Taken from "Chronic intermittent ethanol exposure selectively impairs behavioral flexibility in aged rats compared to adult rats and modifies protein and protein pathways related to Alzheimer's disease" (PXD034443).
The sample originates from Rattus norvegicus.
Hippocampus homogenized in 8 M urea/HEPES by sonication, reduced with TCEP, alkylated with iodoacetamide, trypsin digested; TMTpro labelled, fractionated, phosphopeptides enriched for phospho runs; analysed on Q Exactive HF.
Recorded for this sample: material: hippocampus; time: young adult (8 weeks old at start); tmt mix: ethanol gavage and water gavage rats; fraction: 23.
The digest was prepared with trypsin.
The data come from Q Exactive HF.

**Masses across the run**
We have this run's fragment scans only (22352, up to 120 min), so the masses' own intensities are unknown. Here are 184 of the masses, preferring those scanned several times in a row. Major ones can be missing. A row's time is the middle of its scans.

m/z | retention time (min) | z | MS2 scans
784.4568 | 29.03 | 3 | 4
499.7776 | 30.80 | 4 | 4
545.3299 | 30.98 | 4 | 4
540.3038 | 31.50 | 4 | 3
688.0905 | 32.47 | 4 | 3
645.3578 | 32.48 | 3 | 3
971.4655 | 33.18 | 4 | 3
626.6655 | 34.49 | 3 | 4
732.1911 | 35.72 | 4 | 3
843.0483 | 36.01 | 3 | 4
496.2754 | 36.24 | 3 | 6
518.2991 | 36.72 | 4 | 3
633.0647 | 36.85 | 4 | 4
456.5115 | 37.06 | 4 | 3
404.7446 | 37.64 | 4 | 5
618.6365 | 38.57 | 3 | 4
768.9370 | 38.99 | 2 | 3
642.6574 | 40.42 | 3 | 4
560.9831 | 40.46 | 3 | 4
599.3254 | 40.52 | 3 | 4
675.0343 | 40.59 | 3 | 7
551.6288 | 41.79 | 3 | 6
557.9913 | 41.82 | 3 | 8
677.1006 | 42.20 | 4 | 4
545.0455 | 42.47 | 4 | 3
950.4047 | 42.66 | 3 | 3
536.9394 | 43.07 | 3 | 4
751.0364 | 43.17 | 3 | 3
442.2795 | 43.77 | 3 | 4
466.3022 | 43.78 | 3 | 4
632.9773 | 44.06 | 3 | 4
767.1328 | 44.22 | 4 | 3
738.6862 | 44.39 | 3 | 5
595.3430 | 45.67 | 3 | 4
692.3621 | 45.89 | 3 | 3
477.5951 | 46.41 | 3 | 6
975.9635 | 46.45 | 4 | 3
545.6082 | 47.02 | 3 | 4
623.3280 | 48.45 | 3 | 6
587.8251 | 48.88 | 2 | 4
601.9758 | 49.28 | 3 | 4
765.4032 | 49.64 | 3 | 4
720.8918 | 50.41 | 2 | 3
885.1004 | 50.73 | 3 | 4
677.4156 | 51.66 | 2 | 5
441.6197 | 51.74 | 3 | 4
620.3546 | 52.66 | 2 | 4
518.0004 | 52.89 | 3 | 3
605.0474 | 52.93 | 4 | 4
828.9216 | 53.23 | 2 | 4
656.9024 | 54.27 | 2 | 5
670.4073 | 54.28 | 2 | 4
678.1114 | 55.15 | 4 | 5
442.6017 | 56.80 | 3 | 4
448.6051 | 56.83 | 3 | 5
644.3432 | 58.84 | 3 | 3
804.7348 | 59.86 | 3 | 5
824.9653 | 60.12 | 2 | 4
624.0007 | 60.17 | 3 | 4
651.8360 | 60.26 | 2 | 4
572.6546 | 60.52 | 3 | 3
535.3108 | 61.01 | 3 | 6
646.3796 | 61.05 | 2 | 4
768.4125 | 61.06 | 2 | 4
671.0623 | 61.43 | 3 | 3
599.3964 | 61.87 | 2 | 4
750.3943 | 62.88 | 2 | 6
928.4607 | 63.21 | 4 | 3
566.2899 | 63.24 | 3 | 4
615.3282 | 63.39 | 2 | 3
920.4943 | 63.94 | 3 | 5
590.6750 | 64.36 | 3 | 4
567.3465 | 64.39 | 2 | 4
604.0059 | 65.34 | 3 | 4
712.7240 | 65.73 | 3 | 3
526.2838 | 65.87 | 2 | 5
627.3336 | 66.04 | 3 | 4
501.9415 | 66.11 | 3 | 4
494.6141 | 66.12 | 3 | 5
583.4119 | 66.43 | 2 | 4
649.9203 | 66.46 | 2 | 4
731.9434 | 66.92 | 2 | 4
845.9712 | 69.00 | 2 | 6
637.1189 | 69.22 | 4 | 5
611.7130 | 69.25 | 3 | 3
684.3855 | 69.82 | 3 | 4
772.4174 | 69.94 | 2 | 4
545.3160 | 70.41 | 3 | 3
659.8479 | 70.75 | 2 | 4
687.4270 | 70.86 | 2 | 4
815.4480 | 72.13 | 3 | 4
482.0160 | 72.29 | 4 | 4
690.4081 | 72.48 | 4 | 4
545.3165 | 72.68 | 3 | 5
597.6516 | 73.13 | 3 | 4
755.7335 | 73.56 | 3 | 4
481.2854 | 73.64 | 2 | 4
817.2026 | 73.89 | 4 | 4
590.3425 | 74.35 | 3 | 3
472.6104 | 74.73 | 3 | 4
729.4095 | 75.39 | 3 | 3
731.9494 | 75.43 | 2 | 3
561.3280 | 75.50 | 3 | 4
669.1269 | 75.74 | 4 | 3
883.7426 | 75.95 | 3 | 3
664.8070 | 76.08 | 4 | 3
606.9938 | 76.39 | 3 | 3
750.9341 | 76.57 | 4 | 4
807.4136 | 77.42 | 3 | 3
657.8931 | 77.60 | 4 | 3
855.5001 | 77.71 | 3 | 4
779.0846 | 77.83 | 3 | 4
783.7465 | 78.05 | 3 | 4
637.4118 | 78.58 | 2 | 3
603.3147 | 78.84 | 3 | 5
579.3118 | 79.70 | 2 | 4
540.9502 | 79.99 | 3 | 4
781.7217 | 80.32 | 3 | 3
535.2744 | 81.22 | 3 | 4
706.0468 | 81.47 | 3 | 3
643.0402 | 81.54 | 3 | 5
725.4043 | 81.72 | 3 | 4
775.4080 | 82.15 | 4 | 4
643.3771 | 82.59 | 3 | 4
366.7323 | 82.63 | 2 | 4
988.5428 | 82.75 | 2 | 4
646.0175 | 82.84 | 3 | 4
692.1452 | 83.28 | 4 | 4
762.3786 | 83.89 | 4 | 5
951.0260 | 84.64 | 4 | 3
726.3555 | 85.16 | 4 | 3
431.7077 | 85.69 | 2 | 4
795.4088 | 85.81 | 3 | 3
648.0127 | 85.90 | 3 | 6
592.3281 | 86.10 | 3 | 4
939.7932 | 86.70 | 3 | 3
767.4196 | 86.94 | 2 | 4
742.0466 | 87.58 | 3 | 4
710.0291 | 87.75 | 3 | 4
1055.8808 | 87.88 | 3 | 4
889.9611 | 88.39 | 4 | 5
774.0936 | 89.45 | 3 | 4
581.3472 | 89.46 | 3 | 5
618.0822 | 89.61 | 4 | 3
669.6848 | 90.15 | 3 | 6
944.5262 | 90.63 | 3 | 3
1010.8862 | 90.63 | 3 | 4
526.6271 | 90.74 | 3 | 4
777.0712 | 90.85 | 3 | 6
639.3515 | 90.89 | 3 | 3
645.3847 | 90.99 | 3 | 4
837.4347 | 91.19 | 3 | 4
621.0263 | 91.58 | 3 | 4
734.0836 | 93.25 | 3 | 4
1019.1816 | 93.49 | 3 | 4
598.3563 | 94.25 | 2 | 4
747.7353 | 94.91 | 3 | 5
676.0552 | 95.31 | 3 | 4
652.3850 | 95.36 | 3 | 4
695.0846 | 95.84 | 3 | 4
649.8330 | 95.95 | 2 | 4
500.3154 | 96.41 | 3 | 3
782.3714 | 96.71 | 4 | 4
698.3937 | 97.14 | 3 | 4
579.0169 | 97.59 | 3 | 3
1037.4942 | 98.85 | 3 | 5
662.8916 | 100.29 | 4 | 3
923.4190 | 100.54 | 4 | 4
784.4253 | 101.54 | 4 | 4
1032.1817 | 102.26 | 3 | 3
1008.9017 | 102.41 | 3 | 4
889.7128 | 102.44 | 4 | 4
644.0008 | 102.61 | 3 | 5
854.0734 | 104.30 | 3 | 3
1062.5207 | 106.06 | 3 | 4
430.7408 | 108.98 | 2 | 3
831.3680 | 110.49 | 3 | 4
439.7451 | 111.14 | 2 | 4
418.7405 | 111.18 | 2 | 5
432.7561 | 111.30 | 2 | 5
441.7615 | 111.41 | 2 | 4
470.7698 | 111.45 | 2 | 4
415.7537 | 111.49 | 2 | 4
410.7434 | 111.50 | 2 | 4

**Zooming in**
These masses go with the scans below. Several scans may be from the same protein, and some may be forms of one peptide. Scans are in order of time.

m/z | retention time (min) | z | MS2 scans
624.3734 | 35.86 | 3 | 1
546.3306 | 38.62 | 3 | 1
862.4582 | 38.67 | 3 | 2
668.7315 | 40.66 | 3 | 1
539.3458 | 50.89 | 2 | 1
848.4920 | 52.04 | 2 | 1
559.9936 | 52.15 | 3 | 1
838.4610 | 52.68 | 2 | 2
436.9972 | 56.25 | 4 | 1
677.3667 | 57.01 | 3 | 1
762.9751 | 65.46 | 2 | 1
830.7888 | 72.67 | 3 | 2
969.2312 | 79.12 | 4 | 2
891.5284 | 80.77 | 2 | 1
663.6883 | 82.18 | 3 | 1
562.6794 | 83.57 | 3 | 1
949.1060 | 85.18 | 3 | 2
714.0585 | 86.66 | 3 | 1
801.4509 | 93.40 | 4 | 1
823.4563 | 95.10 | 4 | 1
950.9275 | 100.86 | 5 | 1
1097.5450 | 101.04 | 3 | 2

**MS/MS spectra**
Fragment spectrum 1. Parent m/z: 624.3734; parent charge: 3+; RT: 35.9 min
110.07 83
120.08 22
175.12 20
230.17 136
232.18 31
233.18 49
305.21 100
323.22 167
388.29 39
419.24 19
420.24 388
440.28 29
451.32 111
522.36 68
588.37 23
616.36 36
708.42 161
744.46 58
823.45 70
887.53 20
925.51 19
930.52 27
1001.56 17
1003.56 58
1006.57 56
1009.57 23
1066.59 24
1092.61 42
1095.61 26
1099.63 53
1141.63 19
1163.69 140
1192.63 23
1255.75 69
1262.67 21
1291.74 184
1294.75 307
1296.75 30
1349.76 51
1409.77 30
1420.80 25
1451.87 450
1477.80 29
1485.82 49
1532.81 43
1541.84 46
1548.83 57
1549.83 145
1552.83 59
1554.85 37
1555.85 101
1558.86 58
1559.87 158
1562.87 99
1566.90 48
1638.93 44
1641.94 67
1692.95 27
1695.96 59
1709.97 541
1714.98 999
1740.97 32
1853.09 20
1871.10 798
Candidate peptides: {"[TMTpro]-DPVK[TMTpro]DGEAK[TMTpro]": 0.99}
Fragment annotation:
cleaved tag	305.21
b1+	420.24
y1+	451.32
y2+	522.36
a3+	588.37
b3+	616.36
y4+	708.42
int. PVK[TMTpro]D	744.46
y5+	823.45
int. PVK[TMTpro]DGE	930.52
b5+	1163.69
y6+	1255.75
b7+	1349.76
b8+	1420.80
y8+	1451.87
precursor+	1871.10

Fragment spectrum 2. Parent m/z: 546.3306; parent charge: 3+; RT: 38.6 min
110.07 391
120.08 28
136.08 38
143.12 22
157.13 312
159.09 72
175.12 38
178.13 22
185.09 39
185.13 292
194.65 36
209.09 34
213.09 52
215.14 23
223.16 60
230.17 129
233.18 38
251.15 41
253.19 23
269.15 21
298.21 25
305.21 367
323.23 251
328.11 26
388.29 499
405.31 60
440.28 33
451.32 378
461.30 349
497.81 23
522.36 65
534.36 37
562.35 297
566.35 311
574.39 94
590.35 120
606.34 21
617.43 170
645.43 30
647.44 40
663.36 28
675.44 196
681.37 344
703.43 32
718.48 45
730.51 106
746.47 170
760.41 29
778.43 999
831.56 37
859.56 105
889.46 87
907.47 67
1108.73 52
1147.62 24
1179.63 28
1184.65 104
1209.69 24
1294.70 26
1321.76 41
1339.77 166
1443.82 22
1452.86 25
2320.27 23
Candidate peptides: {"LAIK[TMTpro]EPDDK[TMTpro]": 0.99}
Fragment annotation:
a2+	157.13
int. PD-CO	185.09
b2+	185.13
int. PD	213.09
b3+	298.21
cleaved tag	305.21
int. PDD	328.11
y1+	451.32
int. K[TMTpro]E-CO	534.36
int. K[TMTpro]E	562.35
y2+	566.35
int. AIK[TMTpro]	617.43
y3-H2O+	663.36
int. IK[TMTpro]E	675.44
y3+	681.37
b4+	730.51
int. AIK[TMTpro]E	746.47
y4-H2O+	760.41
y4+	778.43
a5+	831.56
b5+	859.56
y5-H2O+	889.46
y5+	907.47
y6-H2O+	1321.76
y6+	1339.77
y7+	1452.86

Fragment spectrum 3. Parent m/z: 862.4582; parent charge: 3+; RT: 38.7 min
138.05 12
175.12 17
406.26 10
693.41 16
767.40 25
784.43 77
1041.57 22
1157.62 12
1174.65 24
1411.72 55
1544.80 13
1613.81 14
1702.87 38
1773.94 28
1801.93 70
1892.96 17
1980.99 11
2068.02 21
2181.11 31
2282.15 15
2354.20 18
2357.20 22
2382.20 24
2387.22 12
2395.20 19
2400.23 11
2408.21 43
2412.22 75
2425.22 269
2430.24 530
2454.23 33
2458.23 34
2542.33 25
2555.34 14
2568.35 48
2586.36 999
Candidate peptides: {"[TMTpro]-TLSSPNNRPSGEASVPPTSAVGR": 0.90}
Fragment annotation:
y1+	175.12
b1+	406.26
b4+	693.41
y8-NH3+	767.40
y8+	784.43
y11+	1041.57
b8-NH3+	1157.62
b8+	1174.65
y15+	1411.72
b12+	1544.80
b14+	1702.87
a15+	1773.94
b15+	1801.93
y19+	1892.96

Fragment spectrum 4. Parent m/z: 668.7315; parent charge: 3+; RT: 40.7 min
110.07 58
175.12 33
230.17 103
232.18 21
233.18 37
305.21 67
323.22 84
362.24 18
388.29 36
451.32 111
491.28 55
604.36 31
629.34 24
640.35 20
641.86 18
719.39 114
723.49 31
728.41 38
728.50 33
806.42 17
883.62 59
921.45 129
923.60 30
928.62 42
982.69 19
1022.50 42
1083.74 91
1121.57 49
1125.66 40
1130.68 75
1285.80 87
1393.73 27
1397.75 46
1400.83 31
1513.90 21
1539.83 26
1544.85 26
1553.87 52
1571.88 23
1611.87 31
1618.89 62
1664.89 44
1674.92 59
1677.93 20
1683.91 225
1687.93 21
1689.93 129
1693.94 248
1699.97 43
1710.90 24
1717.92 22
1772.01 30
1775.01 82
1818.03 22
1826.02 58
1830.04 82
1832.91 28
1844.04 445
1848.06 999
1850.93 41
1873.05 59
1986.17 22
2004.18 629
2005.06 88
Candidate peptides: {"[TMTpro]-GEIDSDTVK[TMTpro]K[TMTpro]": 0.99}
Fragment annotation:
cleaved tag	305.21
b1+	362.24
y1+	451.32
b2+	491.28
b3+	604.36
b4+	719.39
b5+	806.42
y2+	883.62
b6+	921.45
y3+	982.69
b7+	1022.50
y4+	1083.74
b8+	1121.57
y6+	1285.80
y7+	1400.83
y8+	1513.90
b9+	1553.87
precursor+	2004.18

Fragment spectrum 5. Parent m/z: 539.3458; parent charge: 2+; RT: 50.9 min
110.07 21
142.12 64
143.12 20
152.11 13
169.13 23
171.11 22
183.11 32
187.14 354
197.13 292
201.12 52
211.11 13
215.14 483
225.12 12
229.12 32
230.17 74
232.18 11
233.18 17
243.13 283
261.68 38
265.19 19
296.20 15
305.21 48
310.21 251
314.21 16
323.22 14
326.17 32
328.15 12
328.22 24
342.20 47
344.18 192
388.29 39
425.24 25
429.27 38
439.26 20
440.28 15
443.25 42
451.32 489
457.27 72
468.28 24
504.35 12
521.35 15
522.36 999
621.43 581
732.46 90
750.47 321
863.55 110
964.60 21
Candidate peptides: {"ITLEVAK[TMTpro]": 0.99}
Fragment annotation:
int. VA-CO	143.12
int. VA	171.11
a2+	187.14
b2-H2O+	197.13
int. EV-CO	201.12
int. EV-H2O	211.11
b2+	215.14
int. LE-H2O	225.12
int. EV	229.12
int. LE	243.13
cleaved tag	305.21
b3-H2O+	310.21
int. TLE-H2O	326.17
b3+	328.22
int. LEV	342.20
int. TLE	344.18
a4+	429.27
b4-H2O+	439.26
int. TLEV	443.25
y1+	451.32
b4+	457.27
y2-H2O+	504.35
y2+	522.36
y3+	621.43
y4-H2O+	732.46
y4+	750.47
y5+	863.55
y6+	964.60

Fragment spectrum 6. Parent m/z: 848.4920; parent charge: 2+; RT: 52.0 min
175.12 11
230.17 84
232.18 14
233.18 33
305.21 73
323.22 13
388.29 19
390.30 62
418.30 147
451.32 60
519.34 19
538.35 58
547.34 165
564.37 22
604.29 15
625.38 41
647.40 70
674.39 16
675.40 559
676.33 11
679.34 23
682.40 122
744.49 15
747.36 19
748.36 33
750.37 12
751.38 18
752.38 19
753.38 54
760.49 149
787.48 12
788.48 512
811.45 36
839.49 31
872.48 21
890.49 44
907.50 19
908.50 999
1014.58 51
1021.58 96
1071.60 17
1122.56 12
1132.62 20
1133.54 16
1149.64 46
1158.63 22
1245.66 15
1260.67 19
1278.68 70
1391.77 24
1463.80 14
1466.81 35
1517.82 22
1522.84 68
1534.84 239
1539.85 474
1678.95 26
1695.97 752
Candidate peptides: {"[TMTpro]-LEQIPEGSSK[TMTpro]": 0.99}
Fragment annotation:
cleaved tag	305.21
a1+	390.30
b1+	418.30
y1+	451.32
a2+	519.34
y2+	538.35
b2+	547.34
y3+	625.38
a3+	647.40
b3+	675.40
y4+	682.40
a4+	760.49
b4+	788.48
y5+	811.45
precursor-H2O++	839.49
y6-H2O+	890.49
y6+	908.50
b6+	1014.58
y7+	1021.58
b7+	1071.60
y8-NH3+	1132.62
y8+	1149.64
b8+	1158.63
b9+	1245.66
y9-H2O+	1260.67
y9+	1278.68
precursor+	1695.97

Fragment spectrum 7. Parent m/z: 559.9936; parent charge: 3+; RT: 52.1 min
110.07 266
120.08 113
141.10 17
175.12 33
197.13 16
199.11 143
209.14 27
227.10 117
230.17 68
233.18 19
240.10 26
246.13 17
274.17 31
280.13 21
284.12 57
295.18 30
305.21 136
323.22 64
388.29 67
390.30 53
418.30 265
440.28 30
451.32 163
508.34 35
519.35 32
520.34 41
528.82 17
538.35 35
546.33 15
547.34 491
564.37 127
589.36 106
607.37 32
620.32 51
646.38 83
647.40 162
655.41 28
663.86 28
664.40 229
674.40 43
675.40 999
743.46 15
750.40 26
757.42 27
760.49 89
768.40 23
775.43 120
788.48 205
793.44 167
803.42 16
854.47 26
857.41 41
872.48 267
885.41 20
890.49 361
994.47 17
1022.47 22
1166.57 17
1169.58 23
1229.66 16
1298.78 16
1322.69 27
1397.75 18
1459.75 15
Compared with scan 6, the neutral mass is about 18.01 Da lighter. Recurring here: that scan's b1+, b2+, b3+, b4+, y1+ and y2+. Shifted by that mass: that scan's y3+ to 607.37, y4+ to 664.40, y5+ to 793.44, y6+ to 890.49.
Candidate peptides: {"[TMTpro]-LEQIPEGS[Dehydrated]SK[TMTpro]": 0.65, "[TMTpro]-LEQIPEGSS[Dehydrated]K[TMTpro]": 0.25}
Localization is not certain.
Fragment annotation (top candidate):
int. PE-CO	199.11
int. PE	227.10
int. PEG	284.12
y3-H2O++	295.18
cleaved tag	305.21
a1+	390.30
b1+	418.30
y1+	451.32
a2+	519.35
y2-H2O+	520.34
y2+	538.35
b2+	547.34
y3-H2O+	589.36
y3+	607.37
y4-H2O+	646.38
a3+	647.40
y4+	664.40
b3+	675.40
a4+	760.49
y5-H2O+	775.43
b4+	788.48
y5+	793.44
y6-H2O+	872.48
y6+	890.49

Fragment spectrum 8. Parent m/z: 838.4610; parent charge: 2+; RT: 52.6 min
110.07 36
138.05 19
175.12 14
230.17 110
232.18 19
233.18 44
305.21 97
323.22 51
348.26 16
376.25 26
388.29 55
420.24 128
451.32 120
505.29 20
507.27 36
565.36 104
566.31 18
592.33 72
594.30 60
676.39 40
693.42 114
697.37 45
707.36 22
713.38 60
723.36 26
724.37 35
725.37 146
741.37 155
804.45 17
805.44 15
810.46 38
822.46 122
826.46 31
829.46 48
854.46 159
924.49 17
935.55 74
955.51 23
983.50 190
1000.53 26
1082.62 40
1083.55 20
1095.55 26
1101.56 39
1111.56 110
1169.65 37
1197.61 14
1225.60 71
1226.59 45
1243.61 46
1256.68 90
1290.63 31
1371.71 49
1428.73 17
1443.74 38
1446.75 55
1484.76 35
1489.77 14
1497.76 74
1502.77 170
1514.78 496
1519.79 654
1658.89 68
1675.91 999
Candidate peptides: {"[TMTpro]-N[Deamidated]SSFLEQNK[TMTpro]": 0.99}
Fragment annotation:
cleaved tag	305.21
b1+	420.24
y1+	451.32
b2+	507.27
y2+	565.36
a3+	566.31
b3+	594.30
y3-NH3+	676.39
y3+	693.42
a4+	713.38
b4-H2O+	723.36
b4+	741.37
y4-H2O+	804.45
y4-NH3+	805.44
y4+	822.46
a5+	826.46
precursor-H2O++	829.46
b5+	854.46
y5+	935.55
a6+	955.51
b6+	983.50
y6+	1082.62
b7+	1111.56
y7+	1169.65
a8+	1197.61
b8+	1225.60
y8+	1256.68
precursor+	1675.91

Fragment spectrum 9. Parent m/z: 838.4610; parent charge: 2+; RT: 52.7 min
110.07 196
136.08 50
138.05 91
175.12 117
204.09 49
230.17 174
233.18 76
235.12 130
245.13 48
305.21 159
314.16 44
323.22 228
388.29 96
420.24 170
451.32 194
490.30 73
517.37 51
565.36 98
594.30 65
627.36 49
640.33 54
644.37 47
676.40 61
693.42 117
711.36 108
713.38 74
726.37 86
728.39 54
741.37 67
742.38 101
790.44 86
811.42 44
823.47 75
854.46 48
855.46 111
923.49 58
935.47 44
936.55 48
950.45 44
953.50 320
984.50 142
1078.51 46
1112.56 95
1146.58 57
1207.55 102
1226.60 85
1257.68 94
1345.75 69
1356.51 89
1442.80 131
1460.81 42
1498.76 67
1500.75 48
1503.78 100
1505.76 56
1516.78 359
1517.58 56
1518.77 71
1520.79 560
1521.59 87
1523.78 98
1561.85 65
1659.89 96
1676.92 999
Same precursor as scan 8 and at about the same time. Shared peaks include scan 8's b1+, b3+, b4+, b5+, y1+, y2+ and y3+.
Candidate peptides: {"[TMTpro]-N[Deamidated]SSFLEQNK[TMTpro]": 0.90}
Fragment annotation:
cleaved tag	305.21
b1+	420.24
y1+	451.32
y2+	565.36
b3+	594.30
y3-NH3+	676.40
y3+	693.42
a4+	713.38
b4+	741.37
b5+	854.46

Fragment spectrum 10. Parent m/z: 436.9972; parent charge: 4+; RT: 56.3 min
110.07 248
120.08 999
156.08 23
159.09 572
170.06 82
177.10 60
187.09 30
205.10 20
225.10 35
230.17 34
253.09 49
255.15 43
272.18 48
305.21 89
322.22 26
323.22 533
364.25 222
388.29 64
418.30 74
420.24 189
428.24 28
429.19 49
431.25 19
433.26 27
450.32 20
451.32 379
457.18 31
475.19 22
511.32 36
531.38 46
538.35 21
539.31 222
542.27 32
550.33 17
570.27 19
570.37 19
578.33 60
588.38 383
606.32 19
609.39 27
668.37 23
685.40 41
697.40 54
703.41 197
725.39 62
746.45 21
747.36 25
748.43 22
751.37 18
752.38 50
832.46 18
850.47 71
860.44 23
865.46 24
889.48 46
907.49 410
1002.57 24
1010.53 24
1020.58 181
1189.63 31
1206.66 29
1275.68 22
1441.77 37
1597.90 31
Candidate peptides: {"[TMTpro]-FSWLGFDHK[TMTpro]": 0.99}
Fragment annotation:
imm. H	110.07
imm. F	120.08
imm. W	159.09
int. GF-CO	177.10
int. GF	205.10
int. DH-CO	225.10
int. DH	253.09
cleaved tag	305.21
y1+	451.32
int. GFDH	457.18
a2+	511.32
b2+	539.31
y2-H2O+	570.37
y2+	588.38
y3-H2O+	685.40
a3+	697.40
y3+	703.41
b3+	725.39
y4-H2O+	832.46
y4+	850.47
y5-H2O+	889.48
y5+	907.49
y6-H2O+	1002.57
y6+	1020.58
y7-NH3+	1189.63
y7+	1206.66
y8-H2O+	1275.68

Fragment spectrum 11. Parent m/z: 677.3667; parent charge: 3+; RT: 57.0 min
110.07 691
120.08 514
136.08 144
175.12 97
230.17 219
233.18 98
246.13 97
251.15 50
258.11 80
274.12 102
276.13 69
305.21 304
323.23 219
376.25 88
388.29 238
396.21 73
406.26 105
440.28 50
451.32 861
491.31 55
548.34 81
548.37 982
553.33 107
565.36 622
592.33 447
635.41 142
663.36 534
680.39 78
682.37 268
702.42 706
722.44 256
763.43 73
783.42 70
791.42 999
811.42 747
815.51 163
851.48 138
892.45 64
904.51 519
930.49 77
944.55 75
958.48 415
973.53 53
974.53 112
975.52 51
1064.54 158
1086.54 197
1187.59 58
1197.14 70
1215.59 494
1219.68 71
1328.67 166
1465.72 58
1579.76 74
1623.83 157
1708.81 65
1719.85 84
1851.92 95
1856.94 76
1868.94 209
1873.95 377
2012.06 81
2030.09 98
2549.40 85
Candidate peptides: {"[TMTpro]-TFEEFQELHNK[TMTpro]": 0.99}
Fragment annotation:
imm. H	110.07
imm. F	120.08
int. LH	251.15
int. QE	258.11
int. FQ	276.13
cleaved tag	305.21
b1+	406.26
y1+	451.32
y2-NH3+	548.34
b2+	553.33
y2+	565.36
b3+	682.37
y3+	702.42
a4+	783.42
b4+	811.42
y4+	815.51
a5+	930.49
y5+	944.55
b5+	958.48
b6+	1086.54
a7+	1187.59
b7+	1215.59
y7+	1219.68
b8+	1328.67
b9+	1465.72
precursor+	2030.09

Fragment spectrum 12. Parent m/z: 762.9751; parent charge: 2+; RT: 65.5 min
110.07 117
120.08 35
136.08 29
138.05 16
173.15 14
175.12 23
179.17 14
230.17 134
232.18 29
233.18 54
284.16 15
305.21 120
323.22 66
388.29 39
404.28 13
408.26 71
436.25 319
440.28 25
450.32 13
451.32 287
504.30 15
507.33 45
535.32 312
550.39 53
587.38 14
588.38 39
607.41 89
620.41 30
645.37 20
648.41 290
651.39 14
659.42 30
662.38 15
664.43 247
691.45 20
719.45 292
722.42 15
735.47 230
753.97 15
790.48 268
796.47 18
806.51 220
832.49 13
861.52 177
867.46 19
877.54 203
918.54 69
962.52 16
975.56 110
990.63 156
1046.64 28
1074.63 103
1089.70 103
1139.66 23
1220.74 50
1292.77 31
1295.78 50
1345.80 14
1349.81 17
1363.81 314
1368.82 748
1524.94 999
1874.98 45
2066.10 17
Candidate peptides: {"[TMTpro]-MVLAAAGGVK[TMTpro]": 0.99}
Fragment annotation:
cleaved tag	305.21
a1+	408.26
b1+	436.25
y1+	451.32
a2+	507.33
b2+	535.32
y2+	550.39
y3+	607.41
a3+	620.41
b3+	648.41
y4+	664.43
a4+	691.45
b4+	719.45
y5+	735.47
precursor-H2O++	753.97
b5+	790.48
y6+	806.51
b6+	861.52
y7+	877.54
b7+	918.54
b8+	975.56
y8+	990.63
a9+	1046.64
b9+	1074.63
y9+	1089.70
precursor+	1524.94

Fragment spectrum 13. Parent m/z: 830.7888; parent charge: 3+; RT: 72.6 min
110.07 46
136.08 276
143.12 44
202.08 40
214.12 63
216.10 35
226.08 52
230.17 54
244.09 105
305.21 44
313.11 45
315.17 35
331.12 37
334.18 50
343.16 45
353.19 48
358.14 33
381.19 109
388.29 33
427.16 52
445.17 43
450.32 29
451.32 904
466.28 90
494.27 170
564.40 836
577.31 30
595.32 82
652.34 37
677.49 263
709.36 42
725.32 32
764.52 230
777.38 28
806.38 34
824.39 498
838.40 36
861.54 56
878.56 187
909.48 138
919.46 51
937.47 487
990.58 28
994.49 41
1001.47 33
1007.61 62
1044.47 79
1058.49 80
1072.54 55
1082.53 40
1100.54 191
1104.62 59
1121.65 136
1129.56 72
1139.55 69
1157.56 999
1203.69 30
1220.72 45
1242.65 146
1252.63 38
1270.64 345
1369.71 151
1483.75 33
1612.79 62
Candidate peptides: {"VGSHITGGDIYGIVNENSLIK[TMTpro]": 0.99}
Fragment annotation:
imm. H	110.07
imm. Y	136.08
int. NS	202.08
int. VN	214.12
int. TGG	216.10
int. NE-H2O	226.08
int. NE	244.09
cleaved tag	305.21
int. ENS-H2O	313.11
int. NSL	315.17
int. ENS	331.12
int. IYG	334.18
int. VNE	343.16
a4+	353.19
int. NEN	358.14
b4+	381.19
int. NENS	445.17
y1+	451.32
a5+	466.28
b5+	494.27
y2+	564.40
b6-H2O+	577.31
b6+	595.32
b7+	652.34
y3+	677.49
b8+	709.36
y4+	764.52
b9-H2O+	806.38
b9+	824.39
y5-NH3+	861.54
y5+	878.56
a10+	909.48
b10-H2O+	919.46
b10+	937.47
y6-NH3+	990.58
y6+	1007.61
a11+	1072.54
b11-H2O+	1082.53
b11+	1100.54
y7-NH3+	1104.62
y7+	1121.65
a12+	1129.56
b12-H2O+	1139.55
b12+	1157.56
y8-NH3+	1203.69
y8+	1220.72
a13+	1242.65
b13-H2O+	1252.63
b13+	1270.64
b14+	1369.71
b15+	1483.75
b16+	1612.79

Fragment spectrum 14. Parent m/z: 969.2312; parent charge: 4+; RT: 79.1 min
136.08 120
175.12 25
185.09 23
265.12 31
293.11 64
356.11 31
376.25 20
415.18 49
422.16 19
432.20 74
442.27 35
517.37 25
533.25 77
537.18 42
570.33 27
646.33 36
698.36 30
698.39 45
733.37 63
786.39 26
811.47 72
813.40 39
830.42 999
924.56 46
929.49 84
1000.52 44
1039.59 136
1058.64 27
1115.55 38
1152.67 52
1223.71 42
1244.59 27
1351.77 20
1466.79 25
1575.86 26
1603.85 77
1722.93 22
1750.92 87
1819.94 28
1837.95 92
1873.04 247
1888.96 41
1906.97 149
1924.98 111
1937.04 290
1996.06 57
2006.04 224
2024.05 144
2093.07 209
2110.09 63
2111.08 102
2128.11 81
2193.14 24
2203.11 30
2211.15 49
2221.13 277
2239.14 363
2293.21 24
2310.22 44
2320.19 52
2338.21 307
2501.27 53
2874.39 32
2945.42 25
Candidate peptides: {"[TMTpro]-HQQLLDLAQDHFSSVSQVYEEDAVPSITPC[Carbamidomethyl]R": 0.99}
Fragment annotation:
imm. Y	136.08
y1+	175.12
int. PS	185.09
int. YE-CO	265.12
int. YE	293.11
y3-NH3+	415.18
int. YEE	422.16
y3+	432.20
b1+	442.27
y4+	533.25
int. YEED	537.18
b2+	570.33
y5+	646.33
b3+	698.39
y6+	733.37
b4+	811.47
y7-NH3+	813.40
y7+	830.42
b5+	924.56
y8+	929.49
y9+	1000.52
b6+	1039.59
y10+	1115.55
b7+	1152.67
b8+	1223.71
y11+	1244.59
b9+	1351.77
b10+	1466.79
a11+	1575.86
b11+	1603.85
a12+	1722.93
b12+	1750.92
b13-H2O+	1819.94
b13+	1837.95
b14-H2O+	1906.97
b14+	1924.98
a15+	1996.06
b15-H2O+	2006.04
b15+	2024.05
b16-H2O+	2093.07
b16+	2111.08
a17+	2211.15
b17-H2O+	2221.13
b17+	2239.14
a18+	2310.22
b18-H2O+	2320.19
b18+	2338.21
b19+	2501.27
b22+	2874.39
b23+	2945.42

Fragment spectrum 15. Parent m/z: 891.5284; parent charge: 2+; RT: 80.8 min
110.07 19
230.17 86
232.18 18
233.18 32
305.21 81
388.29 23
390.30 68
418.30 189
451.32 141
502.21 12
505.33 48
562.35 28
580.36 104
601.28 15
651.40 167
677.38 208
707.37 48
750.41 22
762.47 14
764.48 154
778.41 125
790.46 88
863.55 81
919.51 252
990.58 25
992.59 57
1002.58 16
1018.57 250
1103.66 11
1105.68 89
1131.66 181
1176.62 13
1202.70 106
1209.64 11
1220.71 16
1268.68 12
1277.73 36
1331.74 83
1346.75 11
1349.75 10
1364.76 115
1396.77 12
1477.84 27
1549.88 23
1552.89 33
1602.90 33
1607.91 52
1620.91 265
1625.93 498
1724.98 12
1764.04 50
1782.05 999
Candidate peptides: {"[TMTpro]-ISGDLEVLAEK[TMTpro]": 0.99}
Fragment annotation:
cleaved tag	305.21
a1+	390.30
b1+	418.30
y1+	451.32
b2+	505.33
b3+	562.35
y2+	580.36
y3+	651.40
b4+	677.38
a5+	762.47
y4+	764.48
b5+	790.46
y5+	863.55
b6+	919.51
a7+	990.58
y6+	992.59
b7+	1018.57
a8+	1103.66
y7+	1105.68
b8+	1131.66
b9+	1202.70
y8+	1220.71
y9+	1277.73
b10+	1331.74
y10-H2O+	1346.75
y10+	1364.76
precursor+	1782.05

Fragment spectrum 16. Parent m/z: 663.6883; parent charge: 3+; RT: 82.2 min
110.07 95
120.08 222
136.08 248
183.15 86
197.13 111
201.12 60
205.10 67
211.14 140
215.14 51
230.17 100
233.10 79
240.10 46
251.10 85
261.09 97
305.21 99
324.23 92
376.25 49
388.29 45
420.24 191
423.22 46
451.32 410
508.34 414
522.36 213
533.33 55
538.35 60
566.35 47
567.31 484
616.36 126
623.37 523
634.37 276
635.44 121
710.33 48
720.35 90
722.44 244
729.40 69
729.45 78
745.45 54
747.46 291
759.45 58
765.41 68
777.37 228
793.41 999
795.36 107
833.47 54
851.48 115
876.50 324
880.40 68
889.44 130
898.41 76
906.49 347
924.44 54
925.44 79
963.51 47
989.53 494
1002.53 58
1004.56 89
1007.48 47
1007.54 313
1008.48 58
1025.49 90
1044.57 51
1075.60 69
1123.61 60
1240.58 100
Candidate peptides: {"[TMTpro]-DFPELTMEVDGK[TMTpro]": 0.99}
Fragment annotation:
imm. F	120.08
int. LT-H2O	197.13
int. TM-CO	205.10
int. LT	215.14
int. TM	233.10
int. ME	261.09
cleaved tag	305.21
b1+	420.24
y1+	451.32
y2+	508.34
b2+	567.31
y3+	623.37
y4+	722.44
a4+	765.41
b4+	793.41
y5-H2O+	833.47
y5+	851.48
b5+	906.49
b6-H2O+	989.53
b6+	1007.54

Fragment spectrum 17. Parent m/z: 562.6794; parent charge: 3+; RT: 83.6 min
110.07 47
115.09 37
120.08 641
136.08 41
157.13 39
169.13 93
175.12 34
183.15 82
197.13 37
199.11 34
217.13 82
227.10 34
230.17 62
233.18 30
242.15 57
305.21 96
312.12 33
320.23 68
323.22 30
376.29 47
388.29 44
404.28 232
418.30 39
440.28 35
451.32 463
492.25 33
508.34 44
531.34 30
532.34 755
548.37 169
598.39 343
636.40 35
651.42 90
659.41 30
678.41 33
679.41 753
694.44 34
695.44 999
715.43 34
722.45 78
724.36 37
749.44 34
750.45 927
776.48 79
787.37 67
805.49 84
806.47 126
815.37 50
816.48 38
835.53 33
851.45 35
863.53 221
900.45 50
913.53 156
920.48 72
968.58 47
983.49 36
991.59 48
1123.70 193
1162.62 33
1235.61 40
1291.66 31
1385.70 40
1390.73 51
Candidate peptides: {"[TMTpro]-VQFALQPFK[TMTpro]": 0.99}
Fragment annotation:
imm. F	120.08
int. LQ	242.15
cleaved tag	305.21
a1+	376.29
b1+	404.28
y1+	451.32
b2+	532.34
y2+	598.39
a3+	651.42
b3+	679.41
y3+	695.44
a4+	722.45
b4+	750.45
y4-H2O+	805.49
y4-NH3+	806.47
a5+	835.53
b5+	863.53
b6+	991.59

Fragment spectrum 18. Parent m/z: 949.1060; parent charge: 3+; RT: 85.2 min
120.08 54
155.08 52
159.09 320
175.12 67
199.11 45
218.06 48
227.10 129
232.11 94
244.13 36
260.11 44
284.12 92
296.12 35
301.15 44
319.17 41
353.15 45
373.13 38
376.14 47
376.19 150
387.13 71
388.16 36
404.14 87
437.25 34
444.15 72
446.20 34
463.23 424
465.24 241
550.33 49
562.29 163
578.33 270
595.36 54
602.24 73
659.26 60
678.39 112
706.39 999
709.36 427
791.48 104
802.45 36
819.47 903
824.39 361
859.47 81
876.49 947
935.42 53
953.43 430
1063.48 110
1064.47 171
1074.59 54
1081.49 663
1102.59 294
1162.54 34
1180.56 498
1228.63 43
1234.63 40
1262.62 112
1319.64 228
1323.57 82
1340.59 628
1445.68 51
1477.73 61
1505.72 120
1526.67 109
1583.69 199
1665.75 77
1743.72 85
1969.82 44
Candidate peptides: {"[TMTpro]-C[Carbamidomethyl]LQLGPEC[Carbamidomethyl]GWC[Carbamidomethyl]VQEDFVSGGSR": 0.99}
Fragment annotation:
imm. F	120.08
int. GP	155.08
imm. W	159.09
y1+	175.12
int. PE-CO	199.11
int. C[Carbamidomethyl]G	218.06
int. PE	227.10
int. C[Carbamidomethyl]V-CO	232.11
int. VSG	244.13
int. C[Carbamidomethyl]V	260.11
int. GPE	284.12
int. VSGG	301.15
y3+	319.17
int. QED	373.13
y4+	376.19
int. PEC[Carbamidomethyl]	387.13
int. C[Carbamidomethyl]VQ	388.16
int. C[Carbamidomethyl]GW	404.14
a1+	437.25
int. GPEC[Carbamidomethyl]	444.15
y5-NH3+	446.20
y5+	463.23
b1+	465.24
a2+	550.33
y6+	562.29
b2+	578.33
a3+	678.39
b3+	706.39
y7+	709.36
a4+	791.48
b4-NH3+	802.45
b4+	819.47
y8+	824.39
b5-NH3+	859.47
b5+	876.49
y9-H2O+	935.42
y9+	953.43
y10-H2O+	1063.48
y10-NH3+	1064.47
a7+	1074.59
y10+	1081.49
b7+	1102.59
y11-H2O+	1162.54
y11+	1180.56
a8+	1234.63
b8+	1262.62
b9+	1319.64
y12-NH3+	1323.57
y12+	1340.59
a10+	1477.73
b10+	1505.72
y13+	1526.67
y14+	1583.69
b11+	1665.75
y15+	1743.72
y17+	1969.82

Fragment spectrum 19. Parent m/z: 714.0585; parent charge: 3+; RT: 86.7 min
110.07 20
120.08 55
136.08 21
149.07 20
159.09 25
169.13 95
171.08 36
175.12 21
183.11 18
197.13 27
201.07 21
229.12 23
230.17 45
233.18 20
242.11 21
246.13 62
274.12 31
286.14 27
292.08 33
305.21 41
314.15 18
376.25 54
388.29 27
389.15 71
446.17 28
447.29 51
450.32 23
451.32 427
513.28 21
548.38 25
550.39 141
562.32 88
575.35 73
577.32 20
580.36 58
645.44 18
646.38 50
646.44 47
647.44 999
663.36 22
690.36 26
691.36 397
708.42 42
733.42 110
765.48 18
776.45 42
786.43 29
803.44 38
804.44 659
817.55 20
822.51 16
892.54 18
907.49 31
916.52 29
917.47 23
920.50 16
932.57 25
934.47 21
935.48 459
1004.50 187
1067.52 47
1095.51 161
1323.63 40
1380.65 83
Candidate peptides: {"[TMTpro]-AADELMC[Carbamidomethyl]IDGIPVK[TMTpro]": 0.99}
Fragment annotation:
int. PV-CO	169.13
int. PV	197.13
int. ID	229.12
int. C[Carbamidomethyl]I-CO	246.13
int. C[Carbamidomethyl]I	274.12
int. IDG	286.14
int. MC[Carbamidomethyl]	292.08
cleaved tag	305.21
b1+	376.25
int. C[Carbamidomethyl]ID	389.15
int. C[Carbamidomethyl]IDG	446.17
b2+	447.29
y1+	451.32
y2+	550.39
b3+	562.32
y3+	647.44
a4+	663.36
b4+	691.36
a5+	776.45
b5-H2O+	786.43
b5+	804.44
y5+	817.55
a6+	907.49
b6-H2O+	917.47
y6+	932.57
b6+	935.48
a7+	1067.52
b7+	1095.51
b9+	1323.63
b10+	1380.65

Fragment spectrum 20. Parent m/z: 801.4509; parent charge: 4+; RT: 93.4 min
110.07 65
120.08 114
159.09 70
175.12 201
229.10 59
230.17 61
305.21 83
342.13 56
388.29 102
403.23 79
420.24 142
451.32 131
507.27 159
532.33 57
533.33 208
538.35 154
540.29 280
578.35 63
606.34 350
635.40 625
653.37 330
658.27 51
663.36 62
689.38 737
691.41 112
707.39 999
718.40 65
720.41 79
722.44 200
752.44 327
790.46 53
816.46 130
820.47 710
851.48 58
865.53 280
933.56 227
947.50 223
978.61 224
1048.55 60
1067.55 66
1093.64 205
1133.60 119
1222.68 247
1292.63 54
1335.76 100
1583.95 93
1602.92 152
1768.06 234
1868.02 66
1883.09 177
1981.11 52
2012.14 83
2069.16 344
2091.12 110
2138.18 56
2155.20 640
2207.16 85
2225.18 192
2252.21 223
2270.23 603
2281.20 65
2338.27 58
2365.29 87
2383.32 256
Candidate peptides: {"[TMTpro]-DSVTILNSGEDK[TMTpro]IEDILVLHLDR": 0.99}
Fragment annotation:
imm. H	110.07
y1+	175.12
cleaved tag	305.21
y3+	403.23
b1+	420.24
b2+	507.27
y4+	540.29
a3+	578.35
b3+	606.34
y5+	653.37
b4-H2O+	689.38
b4+	707.39
y6+	752.44
int. EDK[TMTpro]I	790.46
b5+	820.47
y7+	865.53
b6+	933.56
y8+	978.61
y9+	1093.64
y10+	1222.68
y11+	1335.76
y12+	1768.06
b12+	1868.02
y13+	1883.09
b13+	1981.11
y14+	2012.14
y15+	2069.16
y16-H2O+	2138.18
b15-H2O+	2207.16
b15+	2225.18
y17-H2O+	2252.21
y17+	2270.23
b16+	2338.27
y18-H2O+	2365.29
y18+	2383.32

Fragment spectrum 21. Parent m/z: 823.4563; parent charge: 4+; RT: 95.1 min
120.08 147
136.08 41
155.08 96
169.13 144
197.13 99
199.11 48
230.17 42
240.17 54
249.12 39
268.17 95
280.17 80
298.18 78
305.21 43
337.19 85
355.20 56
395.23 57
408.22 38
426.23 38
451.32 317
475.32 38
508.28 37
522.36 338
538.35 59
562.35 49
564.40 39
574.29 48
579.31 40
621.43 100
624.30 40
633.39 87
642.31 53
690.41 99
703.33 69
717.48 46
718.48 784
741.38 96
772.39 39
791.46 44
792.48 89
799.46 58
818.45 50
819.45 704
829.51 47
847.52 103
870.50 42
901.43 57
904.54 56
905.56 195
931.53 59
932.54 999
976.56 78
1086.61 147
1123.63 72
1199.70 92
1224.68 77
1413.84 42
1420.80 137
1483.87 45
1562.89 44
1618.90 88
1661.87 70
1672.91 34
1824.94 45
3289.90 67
Candidate peptides: {"[TMTpro]-GLSAGELPGLSASEVPTPVTFEEPVAK[TMTpro]": 0.99}
Fragment annotation:
imm. F	120.08
int. PG	155.08
int. VP-CO	169.13
int. VP	197.13
int. PT	199.11
int. TF	249.12
int. LPG	268.17
int. VPT-H2O	280.17
int. VPT	298.18
cleaved tag	305.21
int. PGLS	355.20
int. VPTP	395.23
int. PGLSA	426.23
y1+	451.32
b2+	475.32
y2+	522.36
b3+	562.35
int. PVTFE	574.29
y3+	621.43
b4+	633.39
b5+	690.41
int. PVTFEE	703.33
y4+	718.48
a6+	791.46
b6+	819.45
y5-H2O+	829.51
y5+	847.52
a7+	904.54
b7+	932.54
y6+	976.56
b9+	1086.61
y7+	1123.63
b10+	1199.70
y8+	1224.68
y10+	1420.80
y12+	1618.90
b15+	1672.91

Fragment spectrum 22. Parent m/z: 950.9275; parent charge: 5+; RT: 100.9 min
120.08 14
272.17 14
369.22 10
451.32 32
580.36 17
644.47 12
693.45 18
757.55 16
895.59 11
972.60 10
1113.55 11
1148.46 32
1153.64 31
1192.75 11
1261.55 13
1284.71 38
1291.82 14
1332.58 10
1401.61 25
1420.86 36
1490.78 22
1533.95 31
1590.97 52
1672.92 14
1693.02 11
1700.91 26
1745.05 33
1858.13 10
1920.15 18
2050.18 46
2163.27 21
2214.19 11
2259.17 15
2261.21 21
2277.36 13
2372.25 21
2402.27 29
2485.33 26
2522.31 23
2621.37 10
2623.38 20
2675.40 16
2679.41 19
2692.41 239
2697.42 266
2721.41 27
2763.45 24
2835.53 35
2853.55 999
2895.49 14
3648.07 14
Candidate peptides: {"[TMTpro]-TGK[TMTpro]PLSVELGPGIMGAIFDGIQRPLSDISSQTQSIYIPR": 0.90}
Fragment annotation:
imm. F	120.08
y2+	272.17
b3+	895.59
b6+	1192.75
b7+	1291.82
b8+	1420.86
b9+	1533.95
b10+	1590.97
b12+	1745.05
b13+	1858.13

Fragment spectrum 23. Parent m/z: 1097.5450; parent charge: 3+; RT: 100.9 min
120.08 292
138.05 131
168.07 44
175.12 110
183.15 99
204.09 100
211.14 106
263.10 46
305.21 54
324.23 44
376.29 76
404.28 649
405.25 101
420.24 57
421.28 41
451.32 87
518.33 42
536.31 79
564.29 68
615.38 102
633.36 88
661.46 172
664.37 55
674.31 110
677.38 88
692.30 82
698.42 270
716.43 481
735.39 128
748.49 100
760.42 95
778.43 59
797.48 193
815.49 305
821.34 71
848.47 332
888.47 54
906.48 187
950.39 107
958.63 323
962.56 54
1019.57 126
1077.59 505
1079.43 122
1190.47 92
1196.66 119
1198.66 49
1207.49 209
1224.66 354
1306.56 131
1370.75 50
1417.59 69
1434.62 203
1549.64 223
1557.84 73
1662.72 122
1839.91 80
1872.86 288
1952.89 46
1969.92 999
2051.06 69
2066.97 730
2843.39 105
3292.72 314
Candidate peptides: {"[TMTpro]-VPNTVFDFPPPLLDQVQEEEC[Carbamidomethyl]EVER": 0.99}
Fragment annotation:
imm. F	120.08
y1+	175.12
int. PL-CO	183.15
int. PL	211.14
int. FD	263.10
cleaved tag	305.21
int. PLL	324.23
a1+	376.29
b1+	404.28
int. PPPL	405.25
int. PPLL	421.28
int. PPPLL	518.33
int. PPLLD	536.31
b3+	615.38
int. PPPLLD	633.36
int. PPLLDQ	664.37
int. PNTVFD	674.31
y5+	692.30
b4-H2O+	698.42
b4+	716.43
b5-H2O+	797.48
b5+	815.49
y6+	821.34
y7+	950.39
b6+	962.56
b7+	1077.59
y8+	1079.43
y9-NH3+	1190.47
a8+	1196.66
y9+	1207.49
b8+	1224.66
y10+	1306.56
y11-NH3+	1417.59
y11+	1434.62
y12+	1549.64
y13+	1662.72
y15+	1872.86
y16-NH3+	1952.89
y16+	1969.92
y17+	2066.97

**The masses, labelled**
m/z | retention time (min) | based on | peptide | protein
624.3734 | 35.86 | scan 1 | [TMTpro]-DPVK[TMTpro]DGEAK[TMTpro] | Atp6v1a
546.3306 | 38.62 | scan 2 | LAIK[TMTpro]EPDDK[TMTpro] | Pfkp
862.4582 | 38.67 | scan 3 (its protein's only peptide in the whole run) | [TMTpro]-TLSSPNNRPSGEASVPPTSAVGR | Atxn2l (rests on one peptide)
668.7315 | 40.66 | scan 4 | [TMTpro]-GEIDSDTVK[TMTpro]K[TMTpro] | Pfkp
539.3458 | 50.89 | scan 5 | ITLEVAK[TMTpro] | Atp6v1a
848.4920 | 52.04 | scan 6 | [TMTpro]-LEQIPEGSSK[TMTpro] | Map4
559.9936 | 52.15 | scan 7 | [TMTpro]-LEQIPEGS[Dehydrated]SK[TMTpro] (site uncertain) | Map4
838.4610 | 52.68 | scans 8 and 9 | [TMTpro]-N[Deamidated]SSFLEQNK[TMTpro] | Map4
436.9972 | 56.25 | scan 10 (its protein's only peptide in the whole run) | [TMTpro]-FSWLGFDHK[TMTpro] | Slc43a2 (rests on one peptide)
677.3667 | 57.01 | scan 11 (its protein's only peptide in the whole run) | [TMTpro]-TFEEFQELHNK[TMTpro] | Pik3c2b (rests on one peptide)
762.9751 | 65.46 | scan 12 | [TMTpro]-MVLAAAGGVK[TMTpro] | Uqcrc1
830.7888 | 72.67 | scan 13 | VGSHITGGDIYGIVNENSLIK[TMTpro] | Atp6v1a
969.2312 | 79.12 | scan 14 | [TMTpro]-HQQLLDLAQDHFSSVSQVYEEDAVPSITPC[Carbamidomethyl]R | Uqcrc1
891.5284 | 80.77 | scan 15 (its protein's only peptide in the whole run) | [TMTpro]-ISGDLEVLAEK[TMTpro] | Anp32a (rests on one peptide)
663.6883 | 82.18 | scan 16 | [TMTpro]-DFPELTMEVDGK[TMTpro] | Atp6v1a
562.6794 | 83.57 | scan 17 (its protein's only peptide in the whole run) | [TMTpro]-VQFALQPFK[TMTpro] | Tifa (rests on one peptide)
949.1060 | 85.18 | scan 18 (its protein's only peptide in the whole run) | [TMTpro]-C[Carbamidomethyl]LQLGPEC[Carbamidomethyl]GWC[Carbamidomethyl]VQEDFVSGGSR | Itgb8 (rests on one peptide)
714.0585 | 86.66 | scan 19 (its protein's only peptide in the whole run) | [TMTpro]-AADELMC[Carbamidomethyl]IDGIPVK[TMTpro] | Magi3 (rests on one peptide)
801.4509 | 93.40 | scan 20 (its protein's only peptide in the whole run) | [TMTpro]-DSVTILNSGEDK[TMTpro]IEDILVLHLDR | Ocrl (rests on one peptide)
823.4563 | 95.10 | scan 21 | [TMTpro]-GLSAGELPGLSASEVPTPVTFEEPVAK[TMTpro] | Map4
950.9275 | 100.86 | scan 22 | [TMTpro]-TGK[TMTpro]PLSVELGPGIMGAIFDGIQRPLSDISSQTQSIYIPR | Atp6v1a
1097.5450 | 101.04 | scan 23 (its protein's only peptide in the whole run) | [TMTpro]-VPNTVFDFPPPLLDQVQEEEC[Carbamidomethyl]EVER | Arhgef12 (rests on one peptide)

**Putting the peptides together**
- Scans 1, 5, 13, 16 and 22: 5 peptides of V-type proton ATPase catalytic subunit A (Atp6v1a, A0A1W2Q641). These scans cover residues 128-166, 189-209, 336-347, 553-559 and 634-642 of its 663 residues.
- Scans 2 and 4: 2 peptides of ATP-dependent 6-phosphofructokinase, platelet type (Pfkp, P47860). These scans cover residues 152-161 and 397-405 of its 788 residues.
- Scans 6, 7, 8, 9 and 21: 3 peptides of Microtubule-associated protein (Map4, A0A8I5ZRQ1). These scans cover residues 72-80, 370-396 and 427-436 of its 904 residues.
- Scans 12 and 14: 2 peptides of Cytochrome b-c1 complex subunit 1, mitochondrial (Uqcrc1, Q68FY0). These scans cover residues 229-269 of its 480 residues.